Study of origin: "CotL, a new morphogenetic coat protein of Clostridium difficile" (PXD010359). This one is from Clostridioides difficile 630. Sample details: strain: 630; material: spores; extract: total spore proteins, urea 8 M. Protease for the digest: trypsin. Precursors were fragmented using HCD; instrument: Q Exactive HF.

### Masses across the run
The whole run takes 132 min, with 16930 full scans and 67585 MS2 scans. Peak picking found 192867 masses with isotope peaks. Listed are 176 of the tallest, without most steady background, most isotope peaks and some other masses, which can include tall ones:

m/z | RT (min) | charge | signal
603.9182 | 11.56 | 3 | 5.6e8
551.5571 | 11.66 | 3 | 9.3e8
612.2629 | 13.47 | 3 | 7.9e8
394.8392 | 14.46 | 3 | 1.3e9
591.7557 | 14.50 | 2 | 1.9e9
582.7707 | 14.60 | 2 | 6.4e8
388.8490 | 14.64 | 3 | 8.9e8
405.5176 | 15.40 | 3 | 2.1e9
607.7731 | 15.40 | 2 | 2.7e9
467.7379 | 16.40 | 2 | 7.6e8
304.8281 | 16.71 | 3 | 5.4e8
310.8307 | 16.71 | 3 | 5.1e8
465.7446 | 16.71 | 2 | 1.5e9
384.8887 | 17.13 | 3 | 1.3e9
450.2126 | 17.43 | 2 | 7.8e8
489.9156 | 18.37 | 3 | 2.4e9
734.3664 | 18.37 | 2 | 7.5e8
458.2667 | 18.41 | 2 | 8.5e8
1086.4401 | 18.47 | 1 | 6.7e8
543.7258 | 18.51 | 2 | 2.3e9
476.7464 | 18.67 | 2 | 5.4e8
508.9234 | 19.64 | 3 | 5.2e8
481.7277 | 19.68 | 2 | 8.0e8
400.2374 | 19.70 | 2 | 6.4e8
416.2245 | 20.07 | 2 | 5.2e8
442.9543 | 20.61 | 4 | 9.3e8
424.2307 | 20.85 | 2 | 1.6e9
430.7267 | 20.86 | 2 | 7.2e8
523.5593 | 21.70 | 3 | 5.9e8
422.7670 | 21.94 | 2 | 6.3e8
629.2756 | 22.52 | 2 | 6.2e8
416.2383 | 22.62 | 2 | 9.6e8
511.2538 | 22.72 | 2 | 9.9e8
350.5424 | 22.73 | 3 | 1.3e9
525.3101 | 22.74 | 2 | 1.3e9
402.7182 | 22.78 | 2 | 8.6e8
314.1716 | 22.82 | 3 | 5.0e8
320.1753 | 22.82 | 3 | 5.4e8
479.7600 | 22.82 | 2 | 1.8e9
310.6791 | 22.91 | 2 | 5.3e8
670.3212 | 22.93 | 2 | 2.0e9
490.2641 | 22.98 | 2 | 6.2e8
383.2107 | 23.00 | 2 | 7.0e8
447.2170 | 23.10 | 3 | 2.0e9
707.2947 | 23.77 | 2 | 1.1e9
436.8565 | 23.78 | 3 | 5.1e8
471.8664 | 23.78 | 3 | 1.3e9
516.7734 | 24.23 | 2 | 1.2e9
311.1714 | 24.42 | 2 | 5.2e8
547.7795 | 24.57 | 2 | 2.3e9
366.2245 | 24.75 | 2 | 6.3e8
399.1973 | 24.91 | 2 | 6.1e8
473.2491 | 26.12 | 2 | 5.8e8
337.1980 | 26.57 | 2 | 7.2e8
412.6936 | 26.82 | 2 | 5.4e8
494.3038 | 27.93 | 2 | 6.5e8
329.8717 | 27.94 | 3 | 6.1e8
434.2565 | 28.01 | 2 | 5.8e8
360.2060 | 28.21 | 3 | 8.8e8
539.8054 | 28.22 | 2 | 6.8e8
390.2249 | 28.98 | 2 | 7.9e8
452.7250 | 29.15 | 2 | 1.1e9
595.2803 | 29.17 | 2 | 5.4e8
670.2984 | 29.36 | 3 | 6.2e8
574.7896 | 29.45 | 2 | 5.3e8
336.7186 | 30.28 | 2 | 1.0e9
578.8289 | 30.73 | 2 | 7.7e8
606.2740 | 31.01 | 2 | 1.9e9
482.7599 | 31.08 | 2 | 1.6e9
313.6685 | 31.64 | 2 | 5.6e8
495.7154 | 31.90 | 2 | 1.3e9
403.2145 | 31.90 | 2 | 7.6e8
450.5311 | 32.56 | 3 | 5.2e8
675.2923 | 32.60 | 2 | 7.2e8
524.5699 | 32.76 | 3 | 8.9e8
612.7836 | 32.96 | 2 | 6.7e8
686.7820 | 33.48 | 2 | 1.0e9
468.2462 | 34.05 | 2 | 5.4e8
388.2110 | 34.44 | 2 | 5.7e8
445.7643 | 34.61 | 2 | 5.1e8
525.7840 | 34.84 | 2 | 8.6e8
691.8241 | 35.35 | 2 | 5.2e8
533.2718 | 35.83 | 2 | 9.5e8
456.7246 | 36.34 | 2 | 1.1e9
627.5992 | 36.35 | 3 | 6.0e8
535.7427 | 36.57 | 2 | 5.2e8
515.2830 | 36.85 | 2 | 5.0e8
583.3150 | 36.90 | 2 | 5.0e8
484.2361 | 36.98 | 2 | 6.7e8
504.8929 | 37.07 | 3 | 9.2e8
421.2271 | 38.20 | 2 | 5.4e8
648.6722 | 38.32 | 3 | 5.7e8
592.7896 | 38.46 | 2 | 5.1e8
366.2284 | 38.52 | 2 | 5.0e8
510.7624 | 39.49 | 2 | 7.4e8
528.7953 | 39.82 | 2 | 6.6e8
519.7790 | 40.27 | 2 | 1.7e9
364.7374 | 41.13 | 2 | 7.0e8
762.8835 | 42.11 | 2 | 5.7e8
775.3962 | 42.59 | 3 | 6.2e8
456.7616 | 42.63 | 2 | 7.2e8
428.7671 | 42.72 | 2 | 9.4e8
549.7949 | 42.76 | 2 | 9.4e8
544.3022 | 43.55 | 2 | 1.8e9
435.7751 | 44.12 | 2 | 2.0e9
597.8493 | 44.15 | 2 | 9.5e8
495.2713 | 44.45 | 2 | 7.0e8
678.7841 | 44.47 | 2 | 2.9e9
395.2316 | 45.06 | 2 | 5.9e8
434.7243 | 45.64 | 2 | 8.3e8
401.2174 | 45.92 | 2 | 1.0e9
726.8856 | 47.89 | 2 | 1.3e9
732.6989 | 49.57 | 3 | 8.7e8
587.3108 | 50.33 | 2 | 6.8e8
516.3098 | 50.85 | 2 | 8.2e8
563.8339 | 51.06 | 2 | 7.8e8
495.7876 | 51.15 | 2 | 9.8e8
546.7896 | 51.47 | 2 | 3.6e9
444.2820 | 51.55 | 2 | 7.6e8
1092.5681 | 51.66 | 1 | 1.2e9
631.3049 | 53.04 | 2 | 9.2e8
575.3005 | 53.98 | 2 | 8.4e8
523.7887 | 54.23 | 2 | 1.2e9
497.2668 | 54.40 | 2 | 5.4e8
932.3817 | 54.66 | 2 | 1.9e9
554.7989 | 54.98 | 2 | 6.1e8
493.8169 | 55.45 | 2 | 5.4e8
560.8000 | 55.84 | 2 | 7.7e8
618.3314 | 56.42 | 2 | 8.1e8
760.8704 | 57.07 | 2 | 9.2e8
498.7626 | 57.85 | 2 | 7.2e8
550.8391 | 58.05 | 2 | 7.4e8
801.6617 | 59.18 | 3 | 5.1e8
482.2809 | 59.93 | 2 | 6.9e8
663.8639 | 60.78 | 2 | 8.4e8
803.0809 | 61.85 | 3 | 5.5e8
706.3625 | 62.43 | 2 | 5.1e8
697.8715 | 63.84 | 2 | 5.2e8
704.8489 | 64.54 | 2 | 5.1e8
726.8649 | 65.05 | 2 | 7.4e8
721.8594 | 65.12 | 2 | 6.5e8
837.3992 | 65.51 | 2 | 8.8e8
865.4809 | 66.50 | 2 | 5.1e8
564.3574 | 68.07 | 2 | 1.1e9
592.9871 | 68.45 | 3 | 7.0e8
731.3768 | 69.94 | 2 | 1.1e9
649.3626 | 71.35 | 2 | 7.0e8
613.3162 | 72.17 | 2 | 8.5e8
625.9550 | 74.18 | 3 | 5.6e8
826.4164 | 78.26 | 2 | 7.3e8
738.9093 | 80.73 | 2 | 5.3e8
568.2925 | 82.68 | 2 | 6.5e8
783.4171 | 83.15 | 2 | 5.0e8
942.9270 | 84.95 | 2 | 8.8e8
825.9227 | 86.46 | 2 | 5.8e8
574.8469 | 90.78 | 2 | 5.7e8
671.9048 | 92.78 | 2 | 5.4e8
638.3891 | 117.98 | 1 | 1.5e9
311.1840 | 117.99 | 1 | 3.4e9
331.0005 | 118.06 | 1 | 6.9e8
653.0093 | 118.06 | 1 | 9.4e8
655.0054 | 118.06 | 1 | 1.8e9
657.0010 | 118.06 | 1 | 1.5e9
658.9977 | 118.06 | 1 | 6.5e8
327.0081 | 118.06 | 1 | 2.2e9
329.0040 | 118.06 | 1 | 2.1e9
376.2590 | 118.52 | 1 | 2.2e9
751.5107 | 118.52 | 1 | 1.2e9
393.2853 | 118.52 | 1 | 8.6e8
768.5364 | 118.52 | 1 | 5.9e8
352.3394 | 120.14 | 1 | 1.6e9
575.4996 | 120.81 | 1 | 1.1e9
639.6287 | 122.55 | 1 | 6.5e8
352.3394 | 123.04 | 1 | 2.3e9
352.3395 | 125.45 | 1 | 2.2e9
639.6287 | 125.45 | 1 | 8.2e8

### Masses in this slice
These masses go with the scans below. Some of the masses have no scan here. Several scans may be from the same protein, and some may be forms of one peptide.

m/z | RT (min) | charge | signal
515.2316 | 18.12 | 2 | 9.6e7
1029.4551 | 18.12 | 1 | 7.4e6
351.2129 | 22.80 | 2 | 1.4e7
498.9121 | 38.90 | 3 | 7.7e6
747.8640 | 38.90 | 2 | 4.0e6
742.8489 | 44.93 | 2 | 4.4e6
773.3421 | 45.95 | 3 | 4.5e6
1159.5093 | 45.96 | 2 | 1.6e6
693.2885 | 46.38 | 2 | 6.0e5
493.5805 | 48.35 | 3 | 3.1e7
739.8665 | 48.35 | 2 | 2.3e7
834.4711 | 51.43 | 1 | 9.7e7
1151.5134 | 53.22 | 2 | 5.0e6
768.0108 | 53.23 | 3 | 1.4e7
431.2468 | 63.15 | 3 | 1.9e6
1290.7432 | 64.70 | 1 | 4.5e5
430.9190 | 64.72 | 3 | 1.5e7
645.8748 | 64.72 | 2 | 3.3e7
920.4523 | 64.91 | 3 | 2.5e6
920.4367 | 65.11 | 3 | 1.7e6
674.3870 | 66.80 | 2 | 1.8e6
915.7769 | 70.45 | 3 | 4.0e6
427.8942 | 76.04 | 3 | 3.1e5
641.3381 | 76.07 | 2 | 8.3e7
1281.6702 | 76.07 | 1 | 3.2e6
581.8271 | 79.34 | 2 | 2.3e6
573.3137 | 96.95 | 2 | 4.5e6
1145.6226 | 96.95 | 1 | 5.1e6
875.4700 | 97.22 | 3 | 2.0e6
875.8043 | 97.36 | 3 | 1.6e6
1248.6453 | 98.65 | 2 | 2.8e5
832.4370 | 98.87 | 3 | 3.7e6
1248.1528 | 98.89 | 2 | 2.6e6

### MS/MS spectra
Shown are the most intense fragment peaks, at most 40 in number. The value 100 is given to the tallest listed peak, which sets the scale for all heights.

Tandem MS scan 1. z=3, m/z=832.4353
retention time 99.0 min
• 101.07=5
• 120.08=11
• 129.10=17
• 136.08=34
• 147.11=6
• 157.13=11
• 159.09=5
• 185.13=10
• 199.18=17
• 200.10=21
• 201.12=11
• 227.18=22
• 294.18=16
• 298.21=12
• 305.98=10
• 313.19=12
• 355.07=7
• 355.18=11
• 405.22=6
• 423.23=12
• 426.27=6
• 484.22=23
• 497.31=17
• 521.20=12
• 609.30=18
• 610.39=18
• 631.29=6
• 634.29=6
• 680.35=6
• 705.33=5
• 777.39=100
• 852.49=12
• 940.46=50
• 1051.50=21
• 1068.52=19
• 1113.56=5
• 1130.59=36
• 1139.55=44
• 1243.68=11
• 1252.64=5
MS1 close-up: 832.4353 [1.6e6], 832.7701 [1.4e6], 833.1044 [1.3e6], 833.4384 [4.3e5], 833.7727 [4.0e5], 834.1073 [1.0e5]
Best hit: LLAQALGANYDLIAQYPAWEFK
Match probability: 99%
Fragment ions:
• 101.07=5 immonium Q
• 120.08=11 immonium F
• 129.10=17 y1-H2O
• 136.08=34 immonium Y
• 147.11=6 y1
• 157.13=11 internal LA-CO
• 159.09=5 immonium W
• 185.13=10 internal LA
• 199.18=17 a2
• 200.10=21 internal AQ
• 201.12=11 unassigned
• 227.18=22 b2
• 294.18=16 y2
• 298.21=12 b3
• 305.98=10 unassigned
• 313.19=12 internal LAQ
• 355.07=7 unassigned
• 355.18=11 internal PAW
• 405.22=6 y3-H2O
• 423.23=12 y3
• 426.27=6 b4
• 484.22=23 internal PAWE
• 497.31=17 b5
• 521.20=12 unassigned
• 609.30=18 y4
• 610.39=18 b6
• 631.29=6 internal PAWEF
• 634.29=6 unassigned
• 680.35=6 unassigned
• 705.33=5 unassigned
• 777.39=100 y6
• 852.49=12 b9
• 940.46=50 y7
• 1051.50=21 y8-NH3
• 1068.52=19 y8
• 1113.56=5 b11-NH3
• 1130.59=36 b11
• 1139.55=44 y9
• 1243.68=11 b12
• 1252.64=5 y10

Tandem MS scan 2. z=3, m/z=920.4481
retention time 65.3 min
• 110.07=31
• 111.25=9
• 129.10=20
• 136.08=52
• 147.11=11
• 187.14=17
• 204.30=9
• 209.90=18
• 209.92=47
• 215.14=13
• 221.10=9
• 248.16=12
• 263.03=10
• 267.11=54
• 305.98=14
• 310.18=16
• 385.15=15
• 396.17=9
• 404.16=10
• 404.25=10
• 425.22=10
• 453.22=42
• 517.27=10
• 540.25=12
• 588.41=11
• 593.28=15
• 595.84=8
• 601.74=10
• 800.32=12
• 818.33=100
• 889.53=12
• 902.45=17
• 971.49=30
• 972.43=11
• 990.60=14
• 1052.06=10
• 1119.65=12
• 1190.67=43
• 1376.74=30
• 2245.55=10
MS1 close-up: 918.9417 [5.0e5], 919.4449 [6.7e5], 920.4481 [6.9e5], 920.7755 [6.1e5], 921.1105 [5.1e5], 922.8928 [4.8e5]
Best hit: HEFTTSDPGM(+15.99)TYSVAETSVDKVLTK
Match probability: 90%
Fragment ions:
• 110.07=31 immonium H
• 111.25=9 unassigned
• 129.10=20 y1-H2O
• 136.08=52 immonium Y
• 147.11=11 y1
• 187.14=17 internal LT-CO
• 204.30=9 unassigned
• 209.90=18 unassigned
• 209.92=47 unassigned
• 215.14=13 internal LT
• 221.10=9 unassigned
• 248.16=12 y2
• 263.03=10 unassigned
• 267.11=54 b2
• 305.98=14 unassigned
• 310.18=16 unassigned
• 385.15=15 unassigned
• 396.17=9 b3-H2O
• 404.16=10 unassigned
• 404.25=10 unassigned
• 425.22=10 unassigned
• 453.22=42 unassigned
• 517.27=10 unassigned
• 540.25=12 unassigned
• 588.41=11 y5
• 593.28=15 unassigned
• 595.84=8 y11²⁺
• 601.74=10 b11-H2O²⁺
• 800.32=12 b7-H2O
• 818.33=100 b7
• 889.53=12 y8
• 902.45=17 unassigned
• 971.49=30 y18²⁺
• 972.43=11 unassigned
• 990.60=14 y9
• 1052.06=10 unassigned
• 1119.65=12 y10
• 1190.67=43 y11
• 1376.74=30 y13
• 2245.55=10 unassigned

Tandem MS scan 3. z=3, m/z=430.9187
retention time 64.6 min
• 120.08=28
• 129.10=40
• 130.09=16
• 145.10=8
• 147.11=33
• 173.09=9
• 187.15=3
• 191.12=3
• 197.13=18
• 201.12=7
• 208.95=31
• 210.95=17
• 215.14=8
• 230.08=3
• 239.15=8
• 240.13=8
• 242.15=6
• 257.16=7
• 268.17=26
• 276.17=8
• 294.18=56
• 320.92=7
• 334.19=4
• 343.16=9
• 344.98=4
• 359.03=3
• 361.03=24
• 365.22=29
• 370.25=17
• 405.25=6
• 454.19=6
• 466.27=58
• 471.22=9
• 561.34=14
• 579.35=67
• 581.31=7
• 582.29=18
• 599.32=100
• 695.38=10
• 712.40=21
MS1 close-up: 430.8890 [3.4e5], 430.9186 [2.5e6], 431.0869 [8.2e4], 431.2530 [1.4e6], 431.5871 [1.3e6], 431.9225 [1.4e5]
Best hit: KQINDILTAFK
Match probability: 99%
Fragment ions:
• 120.08=28 b2-H2O²⁺
• 129.10=40 y1-H2O
• 130.09=16 y1-NH3
• 145.10=8 internal TA-CO
• 147.11=33 y1
• 173.09=9 internal TA
• 187.15=3 internal LT-CO
• 191.12=3 unassigned
• 197.13=18 internal LT-H2O
• 201.12=7 unassigned
• 208.95=31 unassigned
• 210.95=17 unassigned
• 215.14=8 internal LT
• 230.08=3 internal ND
• 239.15=8 b2-H2O
• 240.13=8 b2-NH3
• 242.15=6 internal QI
• 257.16=7 b2
• 268.17=26 unassigned
• 276.17=8 y2-H2O
• 294.18=56 y2
• 320.92=7 unassigned
• 334.19=4 unassigned
• 343.16=9 internal IND
• 344.98=4 unassigned
• 359.03=3 unassigned
• 361.03=24 unassigned
• 365.22=29 y3
• 370.25=17 b3
• 405.25=6 unassigned
• 454.19=6 unassigned
• 466.27=58 y4
• 471.22=9 internal QIND
• 561.34=14 y5-H2O
• 579.35=67 y5
• 581.31=7 b5-H2O
• 582.29=18 b5-NH3
• 599.32=100 b5
• 695.38=10 b6-NH3
• 712.40=21 b6

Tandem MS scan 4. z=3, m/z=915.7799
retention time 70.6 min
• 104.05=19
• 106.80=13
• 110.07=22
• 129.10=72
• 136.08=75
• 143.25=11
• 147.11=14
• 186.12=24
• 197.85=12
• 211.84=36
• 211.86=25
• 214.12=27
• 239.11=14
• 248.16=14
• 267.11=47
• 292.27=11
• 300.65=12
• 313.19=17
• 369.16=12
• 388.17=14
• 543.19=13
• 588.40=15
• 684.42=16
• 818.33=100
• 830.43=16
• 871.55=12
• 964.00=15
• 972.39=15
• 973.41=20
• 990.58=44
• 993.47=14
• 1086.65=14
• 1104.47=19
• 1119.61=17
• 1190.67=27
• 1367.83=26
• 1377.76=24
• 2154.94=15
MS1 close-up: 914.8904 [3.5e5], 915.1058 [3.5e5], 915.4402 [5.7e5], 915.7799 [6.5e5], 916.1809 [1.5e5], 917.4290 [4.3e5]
Best hit: HEFTTSDPGMTYSVAETSVDKVLTK selected as M+2
Match probability: 90%
Fragment ions:
• 104.05=19 immonium M
• 106.80=13 unassigned
• 110.07=22 immonium H
• 129.10=72 y1-H2O
• 136.08=75 immonium Y
• 143.25=11 unassigned
• 147.11=14 y1
• 186.12=24 unassigned
• 197.85=12 unassigned
• 211.84=36 unassigned
• 211.86=25 unassigned
• 214.12=27 unassigned
• 239.11=14 a2
• 248.16=14 y2
• 267.11=47 b2
• 292.27=11 unassigned
• 300.65=12 unassigned
• 313.19=17 unassigned
• 369.16=12 unassigned
• 388.17=14 unassigned
• 543.19=13 unassigned
• 588.40=15 y5
• 684.42=16 unassigned
• 818.33=100 b7
• 830.43=16 unassigned
• 871.55=12 unassigned
• 964.00=15 unassigned
• 972.39=15 b9
• 973.41=20 unassigned
• 990.58=44 y9
• 993.47=14 unassigned
• 1086.65=14 unassigned
• 1104.47=19 unassigned
• 1119.61=17 y10
• 1190.67=27 y11
• 1367.83=26 unassigned
• 1377.76=24 unassigned
• 2154.94=15 unassigned

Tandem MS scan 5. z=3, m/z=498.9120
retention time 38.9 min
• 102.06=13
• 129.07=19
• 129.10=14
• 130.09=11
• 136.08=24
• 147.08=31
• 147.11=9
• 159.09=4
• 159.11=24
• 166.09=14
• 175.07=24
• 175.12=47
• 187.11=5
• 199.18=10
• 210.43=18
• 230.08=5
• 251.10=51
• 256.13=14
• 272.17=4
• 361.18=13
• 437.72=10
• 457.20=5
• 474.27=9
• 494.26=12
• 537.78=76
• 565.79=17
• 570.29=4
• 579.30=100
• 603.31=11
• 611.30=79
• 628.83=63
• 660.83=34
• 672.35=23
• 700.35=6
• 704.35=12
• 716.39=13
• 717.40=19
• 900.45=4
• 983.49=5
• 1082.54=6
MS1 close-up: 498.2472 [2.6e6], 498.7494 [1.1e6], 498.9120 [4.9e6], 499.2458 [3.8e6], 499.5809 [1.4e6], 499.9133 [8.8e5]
Best hit: SSVM(+15.99)SIRDEIADR
Match probability: 99%
Fragment ions:
• 102.06=13 immonium E
• 129.07=19 unassigned
• 129.10=14 unassigned
• 130.09=11 unassigned
• 136.08=24 unassigned
• 147.08=31 a2
• 147.11=9 unassigned
• 159.09=4 unassigned
• 159.11=24 internal SV-CO
• 166.09=14 unassigned
• 175.07=24 b2
• 175.12=47 y1
• 187.11=5 internal SV
• 199.18=10 unassigned
• 210.43=18 unassigned
• 230.08=5 unassigned
• 251.10=51 unassigned
• 256.13=14 b3-H2O
• 272.17=4 unassigned
• 361.18=13 y3
• 437.72=10 y7²⁺
• 457.20=5 unassigned
• 474.27=9 y4
• 494.26=12 y8²⁺
• 537.78=76 y9²⁺
• 565.79=17 unassigned
• 570.29=4 unassigned
• 579.30=100 y10-CH4SO²⁺
• 603.31=11 y5
• 611.30=79 y10²⁺
• 628.83=63 y11-CH4SO²⁺
• 660.83=34 y11²⁺
• 672.35=23 y12-CH4SO²⁺
• 700.35=6 unassigned
• 704.35=12 y12²⁺
• 716.39=13 unassigned
• 717.40=19 unassigned
• 900.45=4 unassigned
• 983.49=5 unassigned
• 1082.54=6 unassigned

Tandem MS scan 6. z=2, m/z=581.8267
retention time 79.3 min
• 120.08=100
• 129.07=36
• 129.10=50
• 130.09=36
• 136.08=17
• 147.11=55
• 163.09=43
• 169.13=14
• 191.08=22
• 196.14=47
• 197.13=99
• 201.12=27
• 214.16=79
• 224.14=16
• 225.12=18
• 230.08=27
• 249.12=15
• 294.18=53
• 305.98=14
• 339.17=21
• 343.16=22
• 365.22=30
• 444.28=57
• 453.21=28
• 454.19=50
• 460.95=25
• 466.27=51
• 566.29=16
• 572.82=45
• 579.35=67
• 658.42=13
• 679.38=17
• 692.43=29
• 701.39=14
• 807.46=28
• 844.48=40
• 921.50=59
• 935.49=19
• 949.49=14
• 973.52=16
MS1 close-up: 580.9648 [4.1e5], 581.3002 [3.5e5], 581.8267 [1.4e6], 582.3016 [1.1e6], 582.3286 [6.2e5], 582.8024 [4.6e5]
Relative to scan 3, the neutral mass is about 128.10 Da lighter. Shared peaks include that scan's y1, y2, y3, y4 and y5.
Best hit: QINDILTAFK
Match probability: 99%
Fragment ions:
• 120.08=100 immonium F
• 129.07=36 unassigned
• 129.10=50 y1-H2O
• 130.09=36 y1-NH3
• 136.08=17 unassigned
• 147.11=55 y1
• 163.09=43 unassigned
• 169.13=14 unassigned
• 191.08=22 unassigned
• 196.14=47 unassigned
• 197.13=99 unassigned
• 201.12=27 unassigned
• 214.16=79 a2
• 224.14=16 b2-H2O
• 225.12=18 b2-NH3
• 230.08=27 internal ND
• 249.12=15 unassigned
• 294.18=53 y2
• 305.98=14 unassigned
• 339.17=21 b3-NH3
• 343.16=22 internal IND
• 365.22=30 y3
• 444.28=57 unassigned
• 453.21=28 b4-H2O
• 454.19=50 b4-NH3
• 460.95=25 unassigned
• 466.27=51 y4
• 566.29=16 b5-H2O
• 572.82=45 precursor-H2O²⁺
• 579.35=67 y5
• 658.42=13 unassigned
• 679.38=17 b6-H2O
• 692.43=29 y6
• 701.39=14 unassigned
• 807.46=28 y7
• 844.48=40 unassigned
• 921.50=59 y8
• 935.49=19 unassigned
• 949.49=14 unassigned
• 973.52=16 unassigned

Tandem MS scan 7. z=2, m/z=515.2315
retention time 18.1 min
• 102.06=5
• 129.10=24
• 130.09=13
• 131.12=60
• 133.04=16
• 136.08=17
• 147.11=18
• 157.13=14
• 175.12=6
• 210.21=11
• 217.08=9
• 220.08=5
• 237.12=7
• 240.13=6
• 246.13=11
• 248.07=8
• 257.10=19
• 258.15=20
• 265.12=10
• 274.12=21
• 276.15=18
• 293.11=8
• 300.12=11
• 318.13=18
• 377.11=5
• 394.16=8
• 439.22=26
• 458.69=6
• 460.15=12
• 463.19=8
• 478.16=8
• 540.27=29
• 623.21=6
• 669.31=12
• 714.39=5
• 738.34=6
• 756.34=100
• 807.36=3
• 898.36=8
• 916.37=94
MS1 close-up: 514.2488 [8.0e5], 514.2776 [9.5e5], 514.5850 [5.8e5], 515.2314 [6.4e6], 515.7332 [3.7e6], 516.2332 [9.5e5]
Best hit: IC(+57.02)SETYEK
Match probability: 99%
Fragment ions:
• 102.06=5 immonium E
• 129.10=24 y1-H2O
• 130.09=13 y1-NH3
• 131.12=60 unassigned
• 133.04=16 immonium C(cam)
• 136.08=17 immonium Y
• 147.11=18 y1
• 157.13=14 unassigned
• 175.12=6 unassigned
• 210.21=11 unassigned
• 217.08=9 internal SE
• 220.08=5 internal C(+57.02)S-CO
• 237.12=7 internal TY-CO
• 240.13=6 unassigned
• 246.13=11 a2
• 248.07=8 internal C(+57.02)S
• 257.10=19 unassigned
• 258.15=20 y2-H2O
• 265.12=10 internal TY
• 274.12=21 b2
• 276.15=18 y2
• 293.11=8 internal YE
• 300.12=11 internal SET-H2O
• 318.13=18 internal SET
• 377.11=5 internal C(+57.02)SE
• 394.16=8 internal ETY
• 439.22=26 y3
• 458.69=6 y7²⁺
• 460.15=12 unassigned
• 463.19=8 unassigned
• 478.16=8 internal C(+57.02)SET
• 540.27=29 y4
• 623.21=6 unassigned
• 669.31=12 y5
• 714.39=5 unassigned
• 738.34=6 y6-H2O
• 756.34=100 y6
• 807.36=3 unassigned
• 898.36=8 y7-H2O
• 916.37=94 y7

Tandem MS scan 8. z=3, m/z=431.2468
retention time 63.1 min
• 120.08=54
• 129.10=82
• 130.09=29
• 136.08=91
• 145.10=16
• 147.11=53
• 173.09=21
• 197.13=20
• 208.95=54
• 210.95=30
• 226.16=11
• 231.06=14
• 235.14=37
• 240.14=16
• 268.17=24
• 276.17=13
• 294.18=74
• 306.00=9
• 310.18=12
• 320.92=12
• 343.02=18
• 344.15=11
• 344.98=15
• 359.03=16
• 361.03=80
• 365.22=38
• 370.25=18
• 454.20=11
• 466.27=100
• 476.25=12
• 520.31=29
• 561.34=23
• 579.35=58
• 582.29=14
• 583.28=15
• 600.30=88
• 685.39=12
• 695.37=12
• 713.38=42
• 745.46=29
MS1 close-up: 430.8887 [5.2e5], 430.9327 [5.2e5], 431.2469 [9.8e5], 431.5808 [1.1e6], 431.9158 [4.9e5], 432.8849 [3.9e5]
Relative to scan 3, the neutral mass is about 0.98 Da heavier. The peaks in common include scan 3's b3, y1, y2, y3, y4 and y5. Shifted by that mass: that scan's b5 to 600.30, b6 to 713.38.
Best hit: KQIN(+0.98)DILTAFK
Match probability: 95%
Fragment ions:
• 120.08=54 b2-H2O²⁺
• 129.10=82 y1-H2O
• 130.09=29 y1-NH3
• 136.08=91 unassigned
• 145.10=16 internal TA-CO
• 147.11=53 y1
• 173.09=21 internal TA
• 197.13=20 unassigned
• 208.95=54 unassigned
• 210.95=30 unassigned
• 226.16=11 unassigned
• 231.06=14 internal N(+0.98)D
• 235.14=37 unassigned
• 240.14=16 b2-NH3
• 268.17=24 unassigned
• 276.17=13 y2-H2O
• 294.18=74 y2
• 306.00=9 unassigned
• 310.18=12 unassigned
• 320.92=12 unassigned
• 343.02=18 unassigned
• 344.15=11 internal IN(+0.98)D
• 344.98=15 unassigned
• 359.03=16 unassigned
• 361.03=80 unassigned
• 365.22=38 y3
• 370.25=18 b3
• 454.20=11 unassigned
• 466.27=100 y4
• 476.25=12 unassigned
• 520.31=29 unassigned
• 561.34=23 y5-H2O
• 579.35=58 y5
• 582.29=14 b5-H2O
• 583.28=15 b5-NH3
• 600.30=88 b5
• 685.39=12 a6
• 695.37=12 b6-H2O
• 713.38=42 b6
• 745.46=29 unassigned

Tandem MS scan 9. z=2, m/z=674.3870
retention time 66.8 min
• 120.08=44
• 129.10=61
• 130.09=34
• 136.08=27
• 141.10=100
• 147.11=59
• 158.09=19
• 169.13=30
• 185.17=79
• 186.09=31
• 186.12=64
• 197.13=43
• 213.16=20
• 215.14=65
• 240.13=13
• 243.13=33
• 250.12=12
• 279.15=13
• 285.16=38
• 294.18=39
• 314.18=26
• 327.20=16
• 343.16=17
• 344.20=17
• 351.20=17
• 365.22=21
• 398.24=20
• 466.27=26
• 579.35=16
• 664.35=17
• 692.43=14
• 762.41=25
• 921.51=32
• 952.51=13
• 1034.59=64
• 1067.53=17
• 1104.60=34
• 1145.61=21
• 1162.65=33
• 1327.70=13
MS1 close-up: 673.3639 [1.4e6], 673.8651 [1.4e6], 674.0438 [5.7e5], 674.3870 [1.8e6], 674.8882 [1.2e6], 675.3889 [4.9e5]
Relative to scan 3, this peptide measures about 57.03 Da heavier. The peaks in common include that scan's y1, y2, y3 and y5. Shifted by that mass: scan 3's b2 to 314.18.
Best hit: (+57.02)-KQINDILTAFK
Match probability: 65%
Lower-ranked matches: K(+57.02)QINDILTAFK, probability 20%
These differ only in where the modification sits.
Fragment ions (best match):
• 120.08=44 immonium F
• 129.10=61 y1-H2O
• 130.09=34 y1-NH3
• 136.08=27 unassigned
• 141.10=100 unassigned
• 147.11=59 y1
• 158.09=19 unassigned
• 169.13=30 unassigned
• 185.17=79 unassigned
• 186.09=31 unassigned
• 186.12=64 b1
• 197.13=43 unassigned
• 213.16=20 unassigned
• 215.14=65 unassigned
• 240.13=13 unassigned
• 243.13=33 unassigned
• 250.12=12 unassigned
• 279.15=13 unassigned
• 285.16=38 unassigned
• 294.18=39 y2
• 314.18=26 b2
• 327.20=16 unassigned
• 343.16=17 internal IND
• 344.20=17 unassigned
• 351.20=17 unassigned
• 365.22=21 y3
• 398.24=20 unassigned
• 466.27=26 unassigned
• 579.35=16 y5
• 664.35=17 unassigned
• 692.43=14 y6
• 762.41=25 unassigned
• 921.51=32 y8
• 952.51=13 unassigned
• 1034.59=64 y9
• 1067.53=17 unassigned
• 1104.60=34 unassigned
• 1145.61=21 y10-NH3
• 1162.65=33 y10
• 1327.70=13 unassigned

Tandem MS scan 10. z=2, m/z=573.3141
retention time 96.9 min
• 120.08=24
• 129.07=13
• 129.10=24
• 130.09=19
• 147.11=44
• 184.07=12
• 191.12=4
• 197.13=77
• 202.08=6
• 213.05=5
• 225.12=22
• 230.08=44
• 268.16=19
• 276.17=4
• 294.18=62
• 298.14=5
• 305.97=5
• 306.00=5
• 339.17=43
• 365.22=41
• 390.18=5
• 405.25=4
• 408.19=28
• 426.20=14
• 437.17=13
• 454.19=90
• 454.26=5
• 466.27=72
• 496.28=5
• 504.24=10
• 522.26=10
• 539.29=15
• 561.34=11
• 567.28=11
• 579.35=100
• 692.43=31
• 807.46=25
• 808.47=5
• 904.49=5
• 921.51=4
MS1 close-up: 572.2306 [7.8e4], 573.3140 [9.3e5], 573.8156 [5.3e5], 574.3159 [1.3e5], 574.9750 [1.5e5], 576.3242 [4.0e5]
Against scan 6, the neutral mass is about 17.03 Da lighter. Recurring here: scan 6's y1, y2, y3, y4, y5, y6, y7 and y8.
Best hit: (-17.03)-QINDILTAFK
Match probability: 99%
Fragment ions:
• 120.08=24 immonium F
• 129.07=13 unassigned
• 129.10=24 y1-H2O
• 130.09=19 y1-NH3
• 147.11=44 y1
• 184.07=12 unassigned
• 191.12=4 unassigned
• 197.13=77 a2
• 202.08=6 internal ND-CO
• 213.05=5 unassigned
• 225.12=22 b2
• 230.08=44 internal ND
• 268.16=19 unassigned
• 276.17=4 y2-H2O
• 294.18=62 y2
• 298.14=5 unassigned
• 305.97=5 unassigned
• 306.00=5 unassigned
• 339.17=43 b3
• 365.22=41 y3
• 390.18=5 unassigned
• 405.25=4 unassigned
• 408.19=28 unassigned
• 426.20=14 a4
• 437.17=13 b4-NH3
• 454.19=90 b4
• 454.26=5 unassigned
• 466.27=72 y4
• 496.28=5 unassigned
• 504.24=10 unassigned
• 522.26=10 unassigned
• 539.29=15 a5
• 561.34=11 y5-H2O
• 567.28=11 b5
• 579.35=100 y5
• 692.43=31 y6
• 807.46=25 y7
• 808.47=5 unassigned
• 904.49=5 unassigned
• 921.51=4 y8

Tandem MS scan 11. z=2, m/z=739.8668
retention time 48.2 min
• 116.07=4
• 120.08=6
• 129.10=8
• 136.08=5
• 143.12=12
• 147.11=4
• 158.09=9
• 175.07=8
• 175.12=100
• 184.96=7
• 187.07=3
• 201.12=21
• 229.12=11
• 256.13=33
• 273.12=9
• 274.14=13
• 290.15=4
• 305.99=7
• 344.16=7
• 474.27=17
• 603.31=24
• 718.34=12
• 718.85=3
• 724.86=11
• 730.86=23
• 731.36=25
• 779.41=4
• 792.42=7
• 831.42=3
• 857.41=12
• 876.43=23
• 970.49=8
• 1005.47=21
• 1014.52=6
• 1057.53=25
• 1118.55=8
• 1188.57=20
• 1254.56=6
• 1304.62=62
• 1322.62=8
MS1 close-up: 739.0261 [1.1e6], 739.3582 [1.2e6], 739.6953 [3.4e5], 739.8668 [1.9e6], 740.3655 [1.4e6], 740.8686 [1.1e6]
Relative to scan 5, this peptide measures about 16.00 Da lighter. The peaks in common include scan 5's b2, y1, y4 and y5.
Best hit: SSVMSIRDEIADR
Match probability: 99%
Fragment ions:
• 116.07=4 unassigned
• 120.08=6 unassigned
• 129.10=8 unassigned
• 136.08=5 unassigned
• 143.12=12 unassigned
• 147.11=4 unassigned
• 158.09=9 y1-NH3
• 175.07=8 b2
• 175.12=100 y1
• 184.96=7 unassigned
• 187.07=3 internal AD
• 201.12=21 internal SI
• 229.12=11 unassigned
• 256.13=33 b3-H2O
• 273.12=9 y2-NH3
• 274.14=13 b3
• 290.15=4 y2
• 305.99=7 unassigned
• 344.16=7 y3-NH3
• 474.27=17 y4
• 603.31=24 y5
• 718.34=12 y6
• 718.85=3 unassigned
• 724.86=11 unassigned
• 730.86=23 precursor-H2O²⁺
• 731.36=25 precursor-NH3²⁺
• 779.41=4 unassigned
• 792.42=7 unassigned
• 831.42=3 unassigned
• 857.41=12 y7-NH3
• 876.43=23 b8
• 970.49=8 y8-NH3
• 1005.47=21 b9
• 1014.52=6 unassigned
• 1057.53=25 y9-NH3
• 1118.55=8 b10
• 1188.57=20 y10-NH3
• 1254.56=6 unassigned
• 1304.62=62 b12
• 1322.62=8 unassigned

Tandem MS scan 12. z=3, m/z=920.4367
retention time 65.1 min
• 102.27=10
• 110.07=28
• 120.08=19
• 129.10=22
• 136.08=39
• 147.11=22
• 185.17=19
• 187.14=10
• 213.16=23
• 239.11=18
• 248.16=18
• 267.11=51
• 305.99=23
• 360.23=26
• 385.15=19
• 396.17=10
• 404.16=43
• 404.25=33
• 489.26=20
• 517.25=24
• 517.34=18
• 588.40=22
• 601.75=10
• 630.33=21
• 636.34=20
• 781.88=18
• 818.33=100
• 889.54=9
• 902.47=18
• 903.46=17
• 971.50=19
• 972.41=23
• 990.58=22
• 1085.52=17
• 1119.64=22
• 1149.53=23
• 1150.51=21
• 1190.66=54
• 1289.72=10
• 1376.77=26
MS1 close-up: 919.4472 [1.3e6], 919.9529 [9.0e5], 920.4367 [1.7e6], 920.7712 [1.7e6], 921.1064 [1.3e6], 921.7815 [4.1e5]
Same precursor as scan 2 and at about the same time. Shared peaks include that scan's y2, y5, y8, y9, y10, y11, y13 and y18²⁺.
Best hit: HEFTTSDPGM(+15.99)TYSVAETSVDKVLTK
Match probability: 99%
Fragment ions:
• 102.27=10 unassigned
• 110.07=28 immonium H
• 120.08=19 immonium F
• 129.10=22 y1-H2O
• 136.08=39 immonium Y
• 147.11=22 y1
• 185.17=19 internal VL-CO
• 187.14=10 unassigned
• 213.16=23 internal VL
• 239.11=18 a2
• 248.16=18 y2
• 267.11=51 b2
• 305.99=23 unassigned
• 360.23=26 unassigned
• 385.15=19 unassigned
• 396.17=10 b3-H2O
• 404.16=43 unassigned
• 404.25=33 unassigned
• 489.26=20 unassigned
• 517.25=24 unassigned
• 517.34=18 unassigned
• 588.40=22 y5
• 601.75=10 b11-H2O²⁺
• 630.33=21 unassigned
• 636.34=20 unassigned
• 781.88=18 unassigned
• 818.33=100 b7
• 889.54=9 y8
• 902.47=18 unassigned
• 903.46=17 unassigned
• 971.50=19 y18²⁺
• 972.41=23 b9
• 990.58=22 y9
• 1085.52=17 unassigned
• 1119.64=22 y10
• 1149.53=23 unassigned
• 1150.51=21 b21²⁺
• 1190.66=54 y11
• 1289.72=10 y12
• 1376.77=26 y13

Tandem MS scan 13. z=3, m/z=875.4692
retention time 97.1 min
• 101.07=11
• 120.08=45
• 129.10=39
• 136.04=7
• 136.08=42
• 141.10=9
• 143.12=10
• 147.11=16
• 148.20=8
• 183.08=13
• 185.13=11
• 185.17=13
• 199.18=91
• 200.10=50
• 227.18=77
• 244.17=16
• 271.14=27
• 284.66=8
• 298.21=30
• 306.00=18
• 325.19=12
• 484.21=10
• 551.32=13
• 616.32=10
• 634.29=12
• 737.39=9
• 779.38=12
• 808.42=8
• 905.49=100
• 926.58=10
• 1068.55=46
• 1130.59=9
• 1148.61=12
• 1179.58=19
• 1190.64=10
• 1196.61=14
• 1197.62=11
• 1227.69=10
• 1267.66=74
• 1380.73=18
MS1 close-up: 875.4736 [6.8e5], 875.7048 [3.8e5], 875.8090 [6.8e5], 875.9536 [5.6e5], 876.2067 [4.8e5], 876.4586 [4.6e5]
Best hit: LLAQALGANYDLIAQYPAWEFKK selected as M+1
Match probability: 98%
Fragment ions:
• 101.07=11 immonium Q
• 120.08=45 immonium F
• 129.10=39 y1-H2O
• 136.04=7 unassigned
• 136.08=42 immonium Y
• 141.10=9 unassigned
• 143.12=10 unassigned
• 147.11=16 y1
• 148.20=8 unassigned
• 183.08=13 unassigned
• 185.13=11 internal LA
• 185.17=13 unassigned
• 199.18=91 a2
• 200.10=50 internal AQ
• 227.18=77 b2
• 244.17=16 unassigned
• 271.14=27 internal AQA
• 284.66=8 unassigned
• 298.21=30 b3
• 306.00=18 unassigned
• 325.19=12 unassigned
• 484.21=10 unassigned
• 551.32=13 y4
• 616.32=10 unassigned
• 634.29=12 unassigned
• 737.39=9 y5
• 779.38=12 unassigned
• 808.42=8 y6
• 905.49=100 y7
• 926.58=10 unassigned
• 1068.55=46 y8
• 1130.59=9 b11
• 1148.61=12 unassigned
• 1179.58=19 y9-NH3
• 1190.64=10 unassigned
• 1196.61=14 y9
• 1197.62=11 unassigned
• 1227.69=10 unassigned
• 1267.66=74 y10
• 1380.73=18 y11

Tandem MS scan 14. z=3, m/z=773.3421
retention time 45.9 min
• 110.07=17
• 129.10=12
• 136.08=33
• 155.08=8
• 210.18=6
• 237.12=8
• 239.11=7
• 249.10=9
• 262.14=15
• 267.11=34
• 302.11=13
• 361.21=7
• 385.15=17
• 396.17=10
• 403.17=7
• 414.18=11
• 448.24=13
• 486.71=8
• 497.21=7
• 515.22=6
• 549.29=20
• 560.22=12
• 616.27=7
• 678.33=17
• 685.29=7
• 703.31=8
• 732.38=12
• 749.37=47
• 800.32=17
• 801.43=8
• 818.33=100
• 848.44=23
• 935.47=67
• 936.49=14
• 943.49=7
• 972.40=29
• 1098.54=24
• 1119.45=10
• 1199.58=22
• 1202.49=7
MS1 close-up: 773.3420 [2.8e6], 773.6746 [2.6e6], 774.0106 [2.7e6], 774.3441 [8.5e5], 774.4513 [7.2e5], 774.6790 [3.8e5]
Compared with scan 12, this peptide measures about 441.28 Da lighter. Recurring here: that scan's b2, b7 and b9. Shifted by that mass: scan 12's y9 to 549.29 (y5 here), y11 to 749.37 (y7 here), y12 to 848.44 (y8 here), y13 to 935.47 (y9 here).
Best hit: HEFTTSDPGM(+15.99)TYSVAETSVDK
Match probability: 99%
Fragment ions:
• 110.07=17 immonium H
• 129.10=12 y1-H2O
• 136.08=33 immonium Y
• 155.08=8 internal PG
• 210.18=6 unassigned
• 237.12=8 unassigned
• 239.11=7 a2
• 249.10=9 b2-H2O
• 262.14=15 y2
• 267.11=34 b2
• 302.11=13 internal PGM(+15.99)
• 361.21=7 y3
• 385.15=17 unassigned
• 396.17=10 b3-H2O
• 403.17=7 unassigned
• 414.18=11 b3
• 448.24=13 y4
• 486.71=8 b9²⁺
• 497.21=7 b4-H2O
• 515.22=6 b4
• 549.29=20 y5
• 560.22=12 b10²⁺
• 616.27=7 b5
• 678.33=17 y6
• 685.29=7 b6-H2O
• 703.31=8 b6
• 732.38=12 unassigned
• 749.37=47 y7
• 800.32=17 b7-H2O
• 801.43=8 unassigned
• 818.33=100 b7
• 848.44=23 y8
• 935.47=67 y9
• 936.49=14 unassigned
• 943.49=7 unassigned
• 972.40=29 b9
• 1098.54=24 y10
• 1119.45=10 b10
• 1199.58=22 y11
• 1202.49=7 b11-H2O

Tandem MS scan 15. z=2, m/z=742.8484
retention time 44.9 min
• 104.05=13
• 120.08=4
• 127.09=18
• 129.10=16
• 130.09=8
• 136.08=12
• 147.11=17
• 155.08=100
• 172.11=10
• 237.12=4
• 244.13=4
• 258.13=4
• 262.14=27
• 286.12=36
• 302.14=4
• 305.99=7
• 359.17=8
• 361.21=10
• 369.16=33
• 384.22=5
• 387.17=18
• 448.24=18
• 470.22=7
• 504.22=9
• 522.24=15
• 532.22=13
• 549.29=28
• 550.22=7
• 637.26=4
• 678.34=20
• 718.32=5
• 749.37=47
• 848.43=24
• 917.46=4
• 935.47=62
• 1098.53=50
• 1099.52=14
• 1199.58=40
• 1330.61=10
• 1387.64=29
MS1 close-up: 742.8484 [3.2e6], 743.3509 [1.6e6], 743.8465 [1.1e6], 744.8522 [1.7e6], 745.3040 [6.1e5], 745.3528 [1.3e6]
Compared with scan 14, this peptide measures about 833.32 Da lighter. Shared peaks include scan 14's y4, y5, y6, y7, y8, y9, y10 and y11. Shifted by that mass: scan 14's b10 to 286.12 (b3 here).
Best hit: PGMTYSVAETSVDK
Match probability: 99%
Fragment ions:
• 104.05=13 immonium M
• 120.08=4 unassigned
• 127.09=18 a2
• 129.10=16 y1-H2O
• 130.09=8 y1-NH3
• 136.08=12 immonium Y
• 147.11=17 y1
• 155.08=100 b2
• 172.11=10 unassigned
• 237.12=4 unassigned
• 244.13=4 y2-H2O
• 258.13=4 a3
• 262.14=27 y2
• 286.12=36 b3
• 302.14=4 internal AET
• 305.99=7 unassigned
• 359.17=8 a4
• 361.21=10 y3
• 369.16=33 b4-H2O
• 384.22=5 unassigned
• 387.17=18 b4
• 448.24=18 y4
• 470.22=7 unassigned
• 504.22=9 unassigned
• 522.24=15 a5
• 532.22=13 b5-H2O
• 549.29=28 y5
• 550.22=7 b5
• 637.26=4 b6
• 678.34=20 y6
• 718.32=5 b7-H2O
• 749.37=47 y7
• 848.43=24 y8
• 917.46=4 y9-H2O
• 935.47=62 y9
• 1098.53=50 y10
• 1099.52=14 unassigned
• 1199.58=40 y11
• 1330.61=10 y12
• 1387.64=29 y13

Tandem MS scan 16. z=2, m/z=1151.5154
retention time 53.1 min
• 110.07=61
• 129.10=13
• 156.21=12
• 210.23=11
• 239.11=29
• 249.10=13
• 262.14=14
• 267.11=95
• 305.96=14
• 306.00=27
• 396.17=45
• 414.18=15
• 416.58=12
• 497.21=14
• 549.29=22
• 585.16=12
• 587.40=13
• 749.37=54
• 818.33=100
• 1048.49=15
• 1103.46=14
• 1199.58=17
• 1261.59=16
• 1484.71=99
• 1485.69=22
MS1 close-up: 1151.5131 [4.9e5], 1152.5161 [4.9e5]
Relative to scan 14, the neutral mass is about 15.99 Da lighter. Recurring here: scan 14's b2, b3, b7, y2, y5, y7 and y11. Moved by the same mass: scan 14's b10 to 1103.46.
Best hit: HEFTTSDPGMTYSVAETSVDK
Match probability: 90%
Fragment ions:
• 110.07=61 immonium H
• 129.10=13 y1-H2O
• 156.21=12 unassigned
• 210.23=11 unassigned
• 239.11=29 a2
• 249.10=13 b2-H2O
• 262.14=14 y2
• 267.11=95 b2
• 305.96=14 unassigned
• 306.00=27 unassigned
• 396.17=45 b3-H2O
• 414.18=15 b3
• 416.58=12 unassigned
• 497.21=14 b4-H2O
• 549.29=22 y5
• 585.16=12 unassigned
• 587.40=13 unassigned
• 749.37=54 y7
• 818.33=100 b7
• 1048.49=15 unassigned
• 1103.46=14 b10
• 1199.58=17 y11
• 1261.59=16 unassigned
• 1484.71=99 y14
• 1485.69=22 unassigned

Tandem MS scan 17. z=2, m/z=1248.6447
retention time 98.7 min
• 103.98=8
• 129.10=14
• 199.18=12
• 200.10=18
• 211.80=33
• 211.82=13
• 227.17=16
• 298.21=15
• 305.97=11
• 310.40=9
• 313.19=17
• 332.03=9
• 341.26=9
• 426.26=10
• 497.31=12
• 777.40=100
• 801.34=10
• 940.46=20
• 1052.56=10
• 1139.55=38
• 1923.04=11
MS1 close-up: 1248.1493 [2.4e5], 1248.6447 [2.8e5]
Relative to scan 1, this peptide measures about 0.99 Da heavier. The peaks in common include scan 1's b2, b3, b4, b5, y6, y7 and y9.
Best hit: LLAQALGAN(+0.98)YDLIAQYPAWEFK
Match probability: 75%
Lower-ranked matches: LLAQALGANYDLIAQYPAWEFK selected as M+1, probability 10%; anything else, probability 15%
Either deamidation, or the instrument picked a heavier isotope.
Fragment ions (best match):
• 103.98=8 unassigned
• 129.10=14 y1-H2O
• 199.18=12 a2
• 200.10=18 internal AQ
• 211.80=33 unassigned
• 211.82=13 unassigned
• 227.17=16 b2
• 298.21=15 b3
• 305.97=11 unassigned
• 310.40=9 unassigned
• 313.19=17 internal LAQ
• 332.03=9 unassigned
• 341.26=9 unassigned
• 426.26=10 b4
• 497.31=12 b5
• 777.40=100 y6
• 801.34=10 unassigned
• 940.46=20 y7
• 1052.56=10 unassigned
• 1139.55=38 y9
• 1923.04=11 unassigned

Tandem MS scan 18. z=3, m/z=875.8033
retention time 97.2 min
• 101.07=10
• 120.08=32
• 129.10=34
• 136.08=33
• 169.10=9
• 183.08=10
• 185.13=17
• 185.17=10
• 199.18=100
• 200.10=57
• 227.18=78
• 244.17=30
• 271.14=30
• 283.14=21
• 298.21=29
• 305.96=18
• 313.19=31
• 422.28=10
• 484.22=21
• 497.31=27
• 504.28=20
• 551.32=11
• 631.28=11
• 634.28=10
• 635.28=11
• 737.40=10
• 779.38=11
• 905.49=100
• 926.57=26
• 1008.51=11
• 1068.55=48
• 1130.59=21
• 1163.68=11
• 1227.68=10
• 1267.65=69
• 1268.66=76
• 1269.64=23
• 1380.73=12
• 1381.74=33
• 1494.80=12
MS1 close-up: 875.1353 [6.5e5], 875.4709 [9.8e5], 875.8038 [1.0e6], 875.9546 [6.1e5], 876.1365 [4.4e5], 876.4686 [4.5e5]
Best hit: LLAQALGANYDLIAQYPAWEFKK selected as M+2
Match probability: 98%
Fragment ions:
• 101.07=10 immonium Q
• 120.08=32 immonium F
• 129.10=34 y1-H2O
• 136.08=33 immonium Y
• 169.10=9 internal PA
• 183.08=10 unassigned
• 185.13=17 internal LA
• 185.17=10 unassigned
• 199.18=100 a2
• 200.10=57 internal AQ
• 227.18=78 b2
• 244.17=30 unassigned
• 271.14=30 internal AQA
• 283.14=21 unassigned
• 298.21=29 b3
• 305.96=18 unassigned
• 313.19=31 internal LAQ
• 422.28=10 y3
• 484.22=21 internal PAWE
• 497.31=27 b5
• 504.28=20 unassigned
• 551.32=11 y4
• 631.28=11 unassigned
• 634.28=10 unassigned
• 635.28=11 unassigned
• 737.40=10 y5
• 779.38=11 unassigned
• 905.49=100 y7
• 926.57=26 unassigned
• 1008.51=11 unassigned
• 1068.55=48 y8
• 1130.59=21 b11
• 1163.68=11 unassigned
• 1227.68=10 unassigned
• 1267.65=69 y10
• 1268.66=76 y10 iso1
• 1269.64=23 unassigned
• 1380.73=12 y11
• 1381.74=33 y11 iso1
• 1494.80=12 unassigned

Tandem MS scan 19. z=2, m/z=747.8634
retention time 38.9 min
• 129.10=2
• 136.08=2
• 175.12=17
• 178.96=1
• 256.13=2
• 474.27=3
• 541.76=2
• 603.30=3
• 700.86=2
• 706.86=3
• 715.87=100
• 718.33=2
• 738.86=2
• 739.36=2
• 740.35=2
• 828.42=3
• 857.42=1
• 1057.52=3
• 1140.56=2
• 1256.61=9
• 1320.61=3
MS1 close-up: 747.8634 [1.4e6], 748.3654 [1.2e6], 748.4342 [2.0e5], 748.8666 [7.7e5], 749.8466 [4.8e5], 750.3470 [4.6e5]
Same neutral mass as scan 5, at another charge and at about the same time. Recurring here: that scan's y1, y4 and y5.
Best hit: SSVM(+15.99)SIRDEIADR
Match probability: 90%
Fragment ions:
• 129.10=2 unassigned
• 136.08=2 unassigned
• 175.12=17 y1
• 178.96=1 unassigned
• 256.13=2 b3-H2O
• 474.27=3 y4
• 541.76=2 unassigned
• 603.30=3 y5
• 700.86=2 unassigned
• 706.86=3 unassigned
• 715.87=100 precursor-CH4SO²⁺
• 718.33=2 y6
• 738.86=2 precursor-H2O²⁺
• 739.36=2 precursor-NH3²⁺
• 740.35=2 unassigned
• 828.42=3 b8-CH4SO
• 857.42=1 y7-NH3
• 1057.52=3 y9-NH3
• 1140.56=2 unassigned
• 1256.61=9 b12-CH4SO
• 1320.61=3 b12

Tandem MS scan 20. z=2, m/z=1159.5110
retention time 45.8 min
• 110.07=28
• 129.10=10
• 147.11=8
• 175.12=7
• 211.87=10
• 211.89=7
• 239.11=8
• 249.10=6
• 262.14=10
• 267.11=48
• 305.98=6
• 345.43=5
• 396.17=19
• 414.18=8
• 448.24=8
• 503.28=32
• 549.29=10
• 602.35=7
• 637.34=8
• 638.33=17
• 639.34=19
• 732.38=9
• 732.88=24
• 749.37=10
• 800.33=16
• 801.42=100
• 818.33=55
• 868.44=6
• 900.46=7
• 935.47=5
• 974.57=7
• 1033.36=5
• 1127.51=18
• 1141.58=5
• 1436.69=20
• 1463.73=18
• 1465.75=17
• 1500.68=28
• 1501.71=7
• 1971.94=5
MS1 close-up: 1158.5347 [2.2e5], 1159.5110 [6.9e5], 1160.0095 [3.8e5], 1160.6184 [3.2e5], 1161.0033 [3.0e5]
Same neutral mass as scan 14, in a different charge state and at about the same time. The peaks in common include scan 14's b2, b3, b7, y2, y4, y5, y7 and y9.
Best hit: HEFTTSDPGM(+15.99)TYSVAETSVDK
Match probability: 90%
Fragment ions:
• 110.07=28 immonium H
• 129.10=10 y1-H2O
• 147.11=8 y1
• 175.12=7 unassigned
• 211.87=10 unassigned
• 211.89=7 unassigned
• 239.11=8 a2
• 249.10=6 b2-H2O
• 262.14=10 y2
• 267.11=48 b2
• 305.98=6 unassigned
• 345.43=5 unassigned
• 396.17=19 b3-H2O
• 414.18=8 b3
• 448.24=8 y4
• 503.28=32 unassigned
• 549.29=10 y5
• 602.35=7 unassigned
• 637.34=8 unassigned
• 638.33=17 unassigned
• 639.34=19 unassigned
• 732.38=9 unassigned
• 732.88=24 unassigned
• 749.37=10 y7
• 800.33=16 b7-H2O
• 801.42=100 unassigned
• 818.33=55 b7
• 868.44=6 unassigned
• 900.46=7 unassigned
• 935.47=5 y9
• 974.57=7 unassigned
• 1033.36=5 unassigned
• 1127.51=18 precursor-CH4SO²⁺
• 1141.58=5 unassigned
• 1436.69=20 y14-CH4SO
• 1463.73=18 unassigned
• 1465.75=17 unassigned
• 1500.68=28 y14
• 1501.71=7 unassigned
• 1971.94=5 unassigned

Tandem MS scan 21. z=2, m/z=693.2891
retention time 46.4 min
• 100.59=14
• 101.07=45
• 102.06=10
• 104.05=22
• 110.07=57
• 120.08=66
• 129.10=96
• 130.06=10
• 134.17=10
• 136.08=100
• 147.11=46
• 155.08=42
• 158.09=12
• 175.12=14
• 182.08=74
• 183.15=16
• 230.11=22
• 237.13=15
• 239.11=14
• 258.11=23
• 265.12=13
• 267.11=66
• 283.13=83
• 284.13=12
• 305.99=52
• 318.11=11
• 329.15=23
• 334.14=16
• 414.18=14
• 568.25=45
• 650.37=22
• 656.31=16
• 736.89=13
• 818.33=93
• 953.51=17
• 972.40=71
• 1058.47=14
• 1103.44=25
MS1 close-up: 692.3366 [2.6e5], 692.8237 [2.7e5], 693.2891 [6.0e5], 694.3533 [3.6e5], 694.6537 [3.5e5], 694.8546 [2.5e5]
Compared with scan 16, this peptide measures about 916.45 Da lighter. The peaks in common include scan 16's b2, b3, b7 and b10. Shifted by that mass: scan 16's y11 to 283.13 (y2 here), y14 to 568.25 (y5 here).
Best hit: HEFTTSDPGMTY
Match probability: 99%
Fragment ions:
• 100.59=14 unassigned
• 101.07=45 unassigned
• 102.06=10 immonium E
• 104.05=22 immonium M
• 110.07=57 immonium H
• 120.08=66 immonium F
• 129.10=96 unassigned
• 130.06=10 unassigned
• 134.17=10 unassigned
• 136.08=100 immonium Y
• 147.11=46 unassigned
• 155.08=42 internal PG
• 158.09=12 unassigned
• 175.12=14 unassigned
• 182.08=74 y1
• 183.15=16 unassigned
• 230.11=22 unassigned
• 237.13=15 unassigned
• 239.11=14 a2
• 258.11=23 unassigned
• 265.12=13 y2-H2O
• 267.11=66 b2
• 283.13=83 y2
• 284.13=12 unassigned
• 305.99=52 unassigned
• 318.11=11 unassigned
• 329.15=23 unassigned
• 334.14=16 unassigned
• 414.18=14 b3
• 568.25=45 y5
• 650.37=22 unassigned
• 656.31=16 unassigned
• 736.89=13 unassigned
• 818.33=93 b7
• 953.51=17 unassigned
• 972.40=71 b9
• 1058.47=14 unassigned
• 1103.44=25 b10

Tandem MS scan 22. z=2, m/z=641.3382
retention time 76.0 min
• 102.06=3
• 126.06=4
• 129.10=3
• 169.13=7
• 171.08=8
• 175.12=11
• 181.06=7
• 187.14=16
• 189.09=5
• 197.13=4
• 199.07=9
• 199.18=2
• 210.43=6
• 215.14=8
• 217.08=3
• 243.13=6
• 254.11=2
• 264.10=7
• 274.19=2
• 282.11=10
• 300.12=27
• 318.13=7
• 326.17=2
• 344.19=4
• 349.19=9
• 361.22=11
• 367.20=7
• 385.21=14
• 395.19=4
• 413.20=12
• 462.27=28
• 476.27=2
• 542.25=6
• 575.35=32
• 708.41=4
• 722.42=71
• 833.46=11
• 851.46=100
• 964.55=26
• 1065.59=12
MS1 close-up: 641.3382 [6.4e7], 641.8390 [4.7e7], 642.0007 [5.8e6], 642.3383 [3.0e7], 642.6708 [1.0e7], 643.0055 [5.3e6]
Best hit: ESTIEFLTSVR
Match probability: 99%
Fragment ions:
• 102.06=3 a1
• 126.06=4 unassigned
• 129.10=3 unassigned
• 169.13=7 unassigned
• 171.08=8 unassigned
• 175.12=11 y1
• 181.06=7 unassigned
• 187.14=16 internal TI-CO
• 189.09=5 a2
• 197.13=4 internal TI-H2O
• 199.07=9 b2-H2O
• 199.18=2 unassigned
• 210.43=6 unassigned
• 215.14=8 internal TI
• 217.08=3 b2
• 243.13=6 internal IE
• 254.11=2 unassigned
• 264.10=7 unassigned
• 274.19=2 y2
• 282.11=10 unassigned
• 300.12=27 b3-H2O
• 318.13=7 b3
• 326.17=2 unassigned
• 344.19=4 y3-NH3
• 349.19=9 unassigned
• 361.22=11 y3
• 367.20=7 unassigned
• 385.21=14 unassigned
• 395.19=4 unassigned
• 413.20=12 b4-H2O
• 462.27=28 y4
• 476.27=2 unassigned
• 542.25=6 b5-H2O
• 575.35=32 y5
• 708.41=4 unassigned
• 722.42=71 y6
• 833.46=11 y7-H2O
• 851.46=100 y7
• 964.55=26 y8
• 1065.59=12 y9

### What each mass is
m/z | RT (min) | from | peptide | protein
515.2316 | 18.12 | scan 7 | IC(+57.02)SETYEK | pepD
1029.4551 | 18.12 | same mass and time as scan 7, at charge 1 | IC(+57.02)SETYEK | pepD
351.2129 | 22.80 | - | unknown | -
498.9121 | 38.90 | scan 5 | SSVM(+15.99)SIRDEIADR | pepD
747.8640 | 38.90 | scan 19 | SSVM(+15.99)SIRDEIADR | pepD
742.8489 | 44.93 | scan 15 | PGMTYSVAETSVDK | pepD
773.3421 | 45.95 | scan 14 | HEFTTSDPGM(+15.99)TYSVAETSVDK | pepD
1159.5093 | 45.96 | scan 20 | HEFTTSDPGM(+15.99)TYSVAETSVDK | pepD
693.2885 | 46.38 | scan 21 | HEFTTSDPGMTY | pepD
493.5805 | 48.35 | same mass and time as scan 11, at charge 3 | SSVMSIRDEIADR | pepD
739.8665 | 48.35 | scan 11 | SSVMSIRDEIADR | pepD
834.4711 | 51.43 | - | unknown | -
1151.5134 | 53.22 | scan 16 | HEFTTSDPGMTYSVAETSVDK | pepD
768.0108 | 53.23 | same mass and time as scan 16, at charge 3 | HEFTTSDPGMTYSVAETSVDK | pepD
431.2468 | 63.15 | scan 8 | KQIN(+0.98)DILTAFK | pepD
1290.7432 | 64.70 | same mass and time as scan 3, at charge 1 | KQINDILTAFK | pepD
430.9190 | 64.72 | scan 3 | KQINDILTAFK | pepD
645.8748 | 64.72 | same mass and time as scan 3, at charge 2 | KQINDILTAFK | pepD
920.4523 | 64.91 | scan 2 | HEFTTSDPGM(+15.99)TYSVAETSVDKVLTK | pepD
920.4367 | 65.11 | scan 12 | HEFTTSDPGM(+15.99)TYSVAETSVDKVLTK | pepD
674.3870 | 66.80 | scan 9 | (+57.02)-KQINDILTAFK (site uncertain) | pepD
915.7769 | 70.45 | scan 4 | HEFTTSDPGMTYSVAETSVDKVLTK selected as M+2 | pepD
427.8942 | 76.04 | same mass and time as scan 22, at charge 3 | ESTIEFLTSVR | pepD
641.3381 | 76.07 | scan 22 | ESTIEFLTSVR | pepD
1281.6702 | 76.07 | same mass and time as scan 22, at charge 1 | ESTIEFLTSVR | pepD
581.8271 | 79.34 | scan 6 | QINDILTAFK | pepD
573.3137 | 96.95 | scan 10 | (-17.03)-QINDILTAFK | pepD
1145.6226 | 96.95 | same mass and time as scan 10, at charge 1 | (-17.03)-QINDILTAFK | pepD
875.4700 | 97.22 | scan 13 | LLAQALGANYDLIAQYPAWEFKK selected as M+1 | pepD
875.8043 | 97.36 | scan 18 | LLAQALGANYDLIAQYPAWEFKK selected as M+2 | pepD
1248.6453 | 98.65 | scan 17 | LLAQALGAN(+0.98)YDLIAQYPAWEFK (uncertain) | pepD
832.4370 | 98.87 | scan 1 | LLAQALGANYDLIAQYPAWEFK | pepD
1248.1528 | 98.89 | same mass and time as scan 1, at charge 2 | LLAQALGANYDLIAQYPAWEFK | pepD

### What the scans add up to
- Scans 1, 2, 3, 4, 5, 6, 7, 8, 9, 10, 11, 12, 13, 14, 15, 16, 17, 18, 19, 20, 21 and 22: 11 peptides of Cytosol non-specific dipeptidase (pepD, Q189Q4). These scans cover residues 277-312, 353-376, 379-401 and 408-415 of its 483 residues.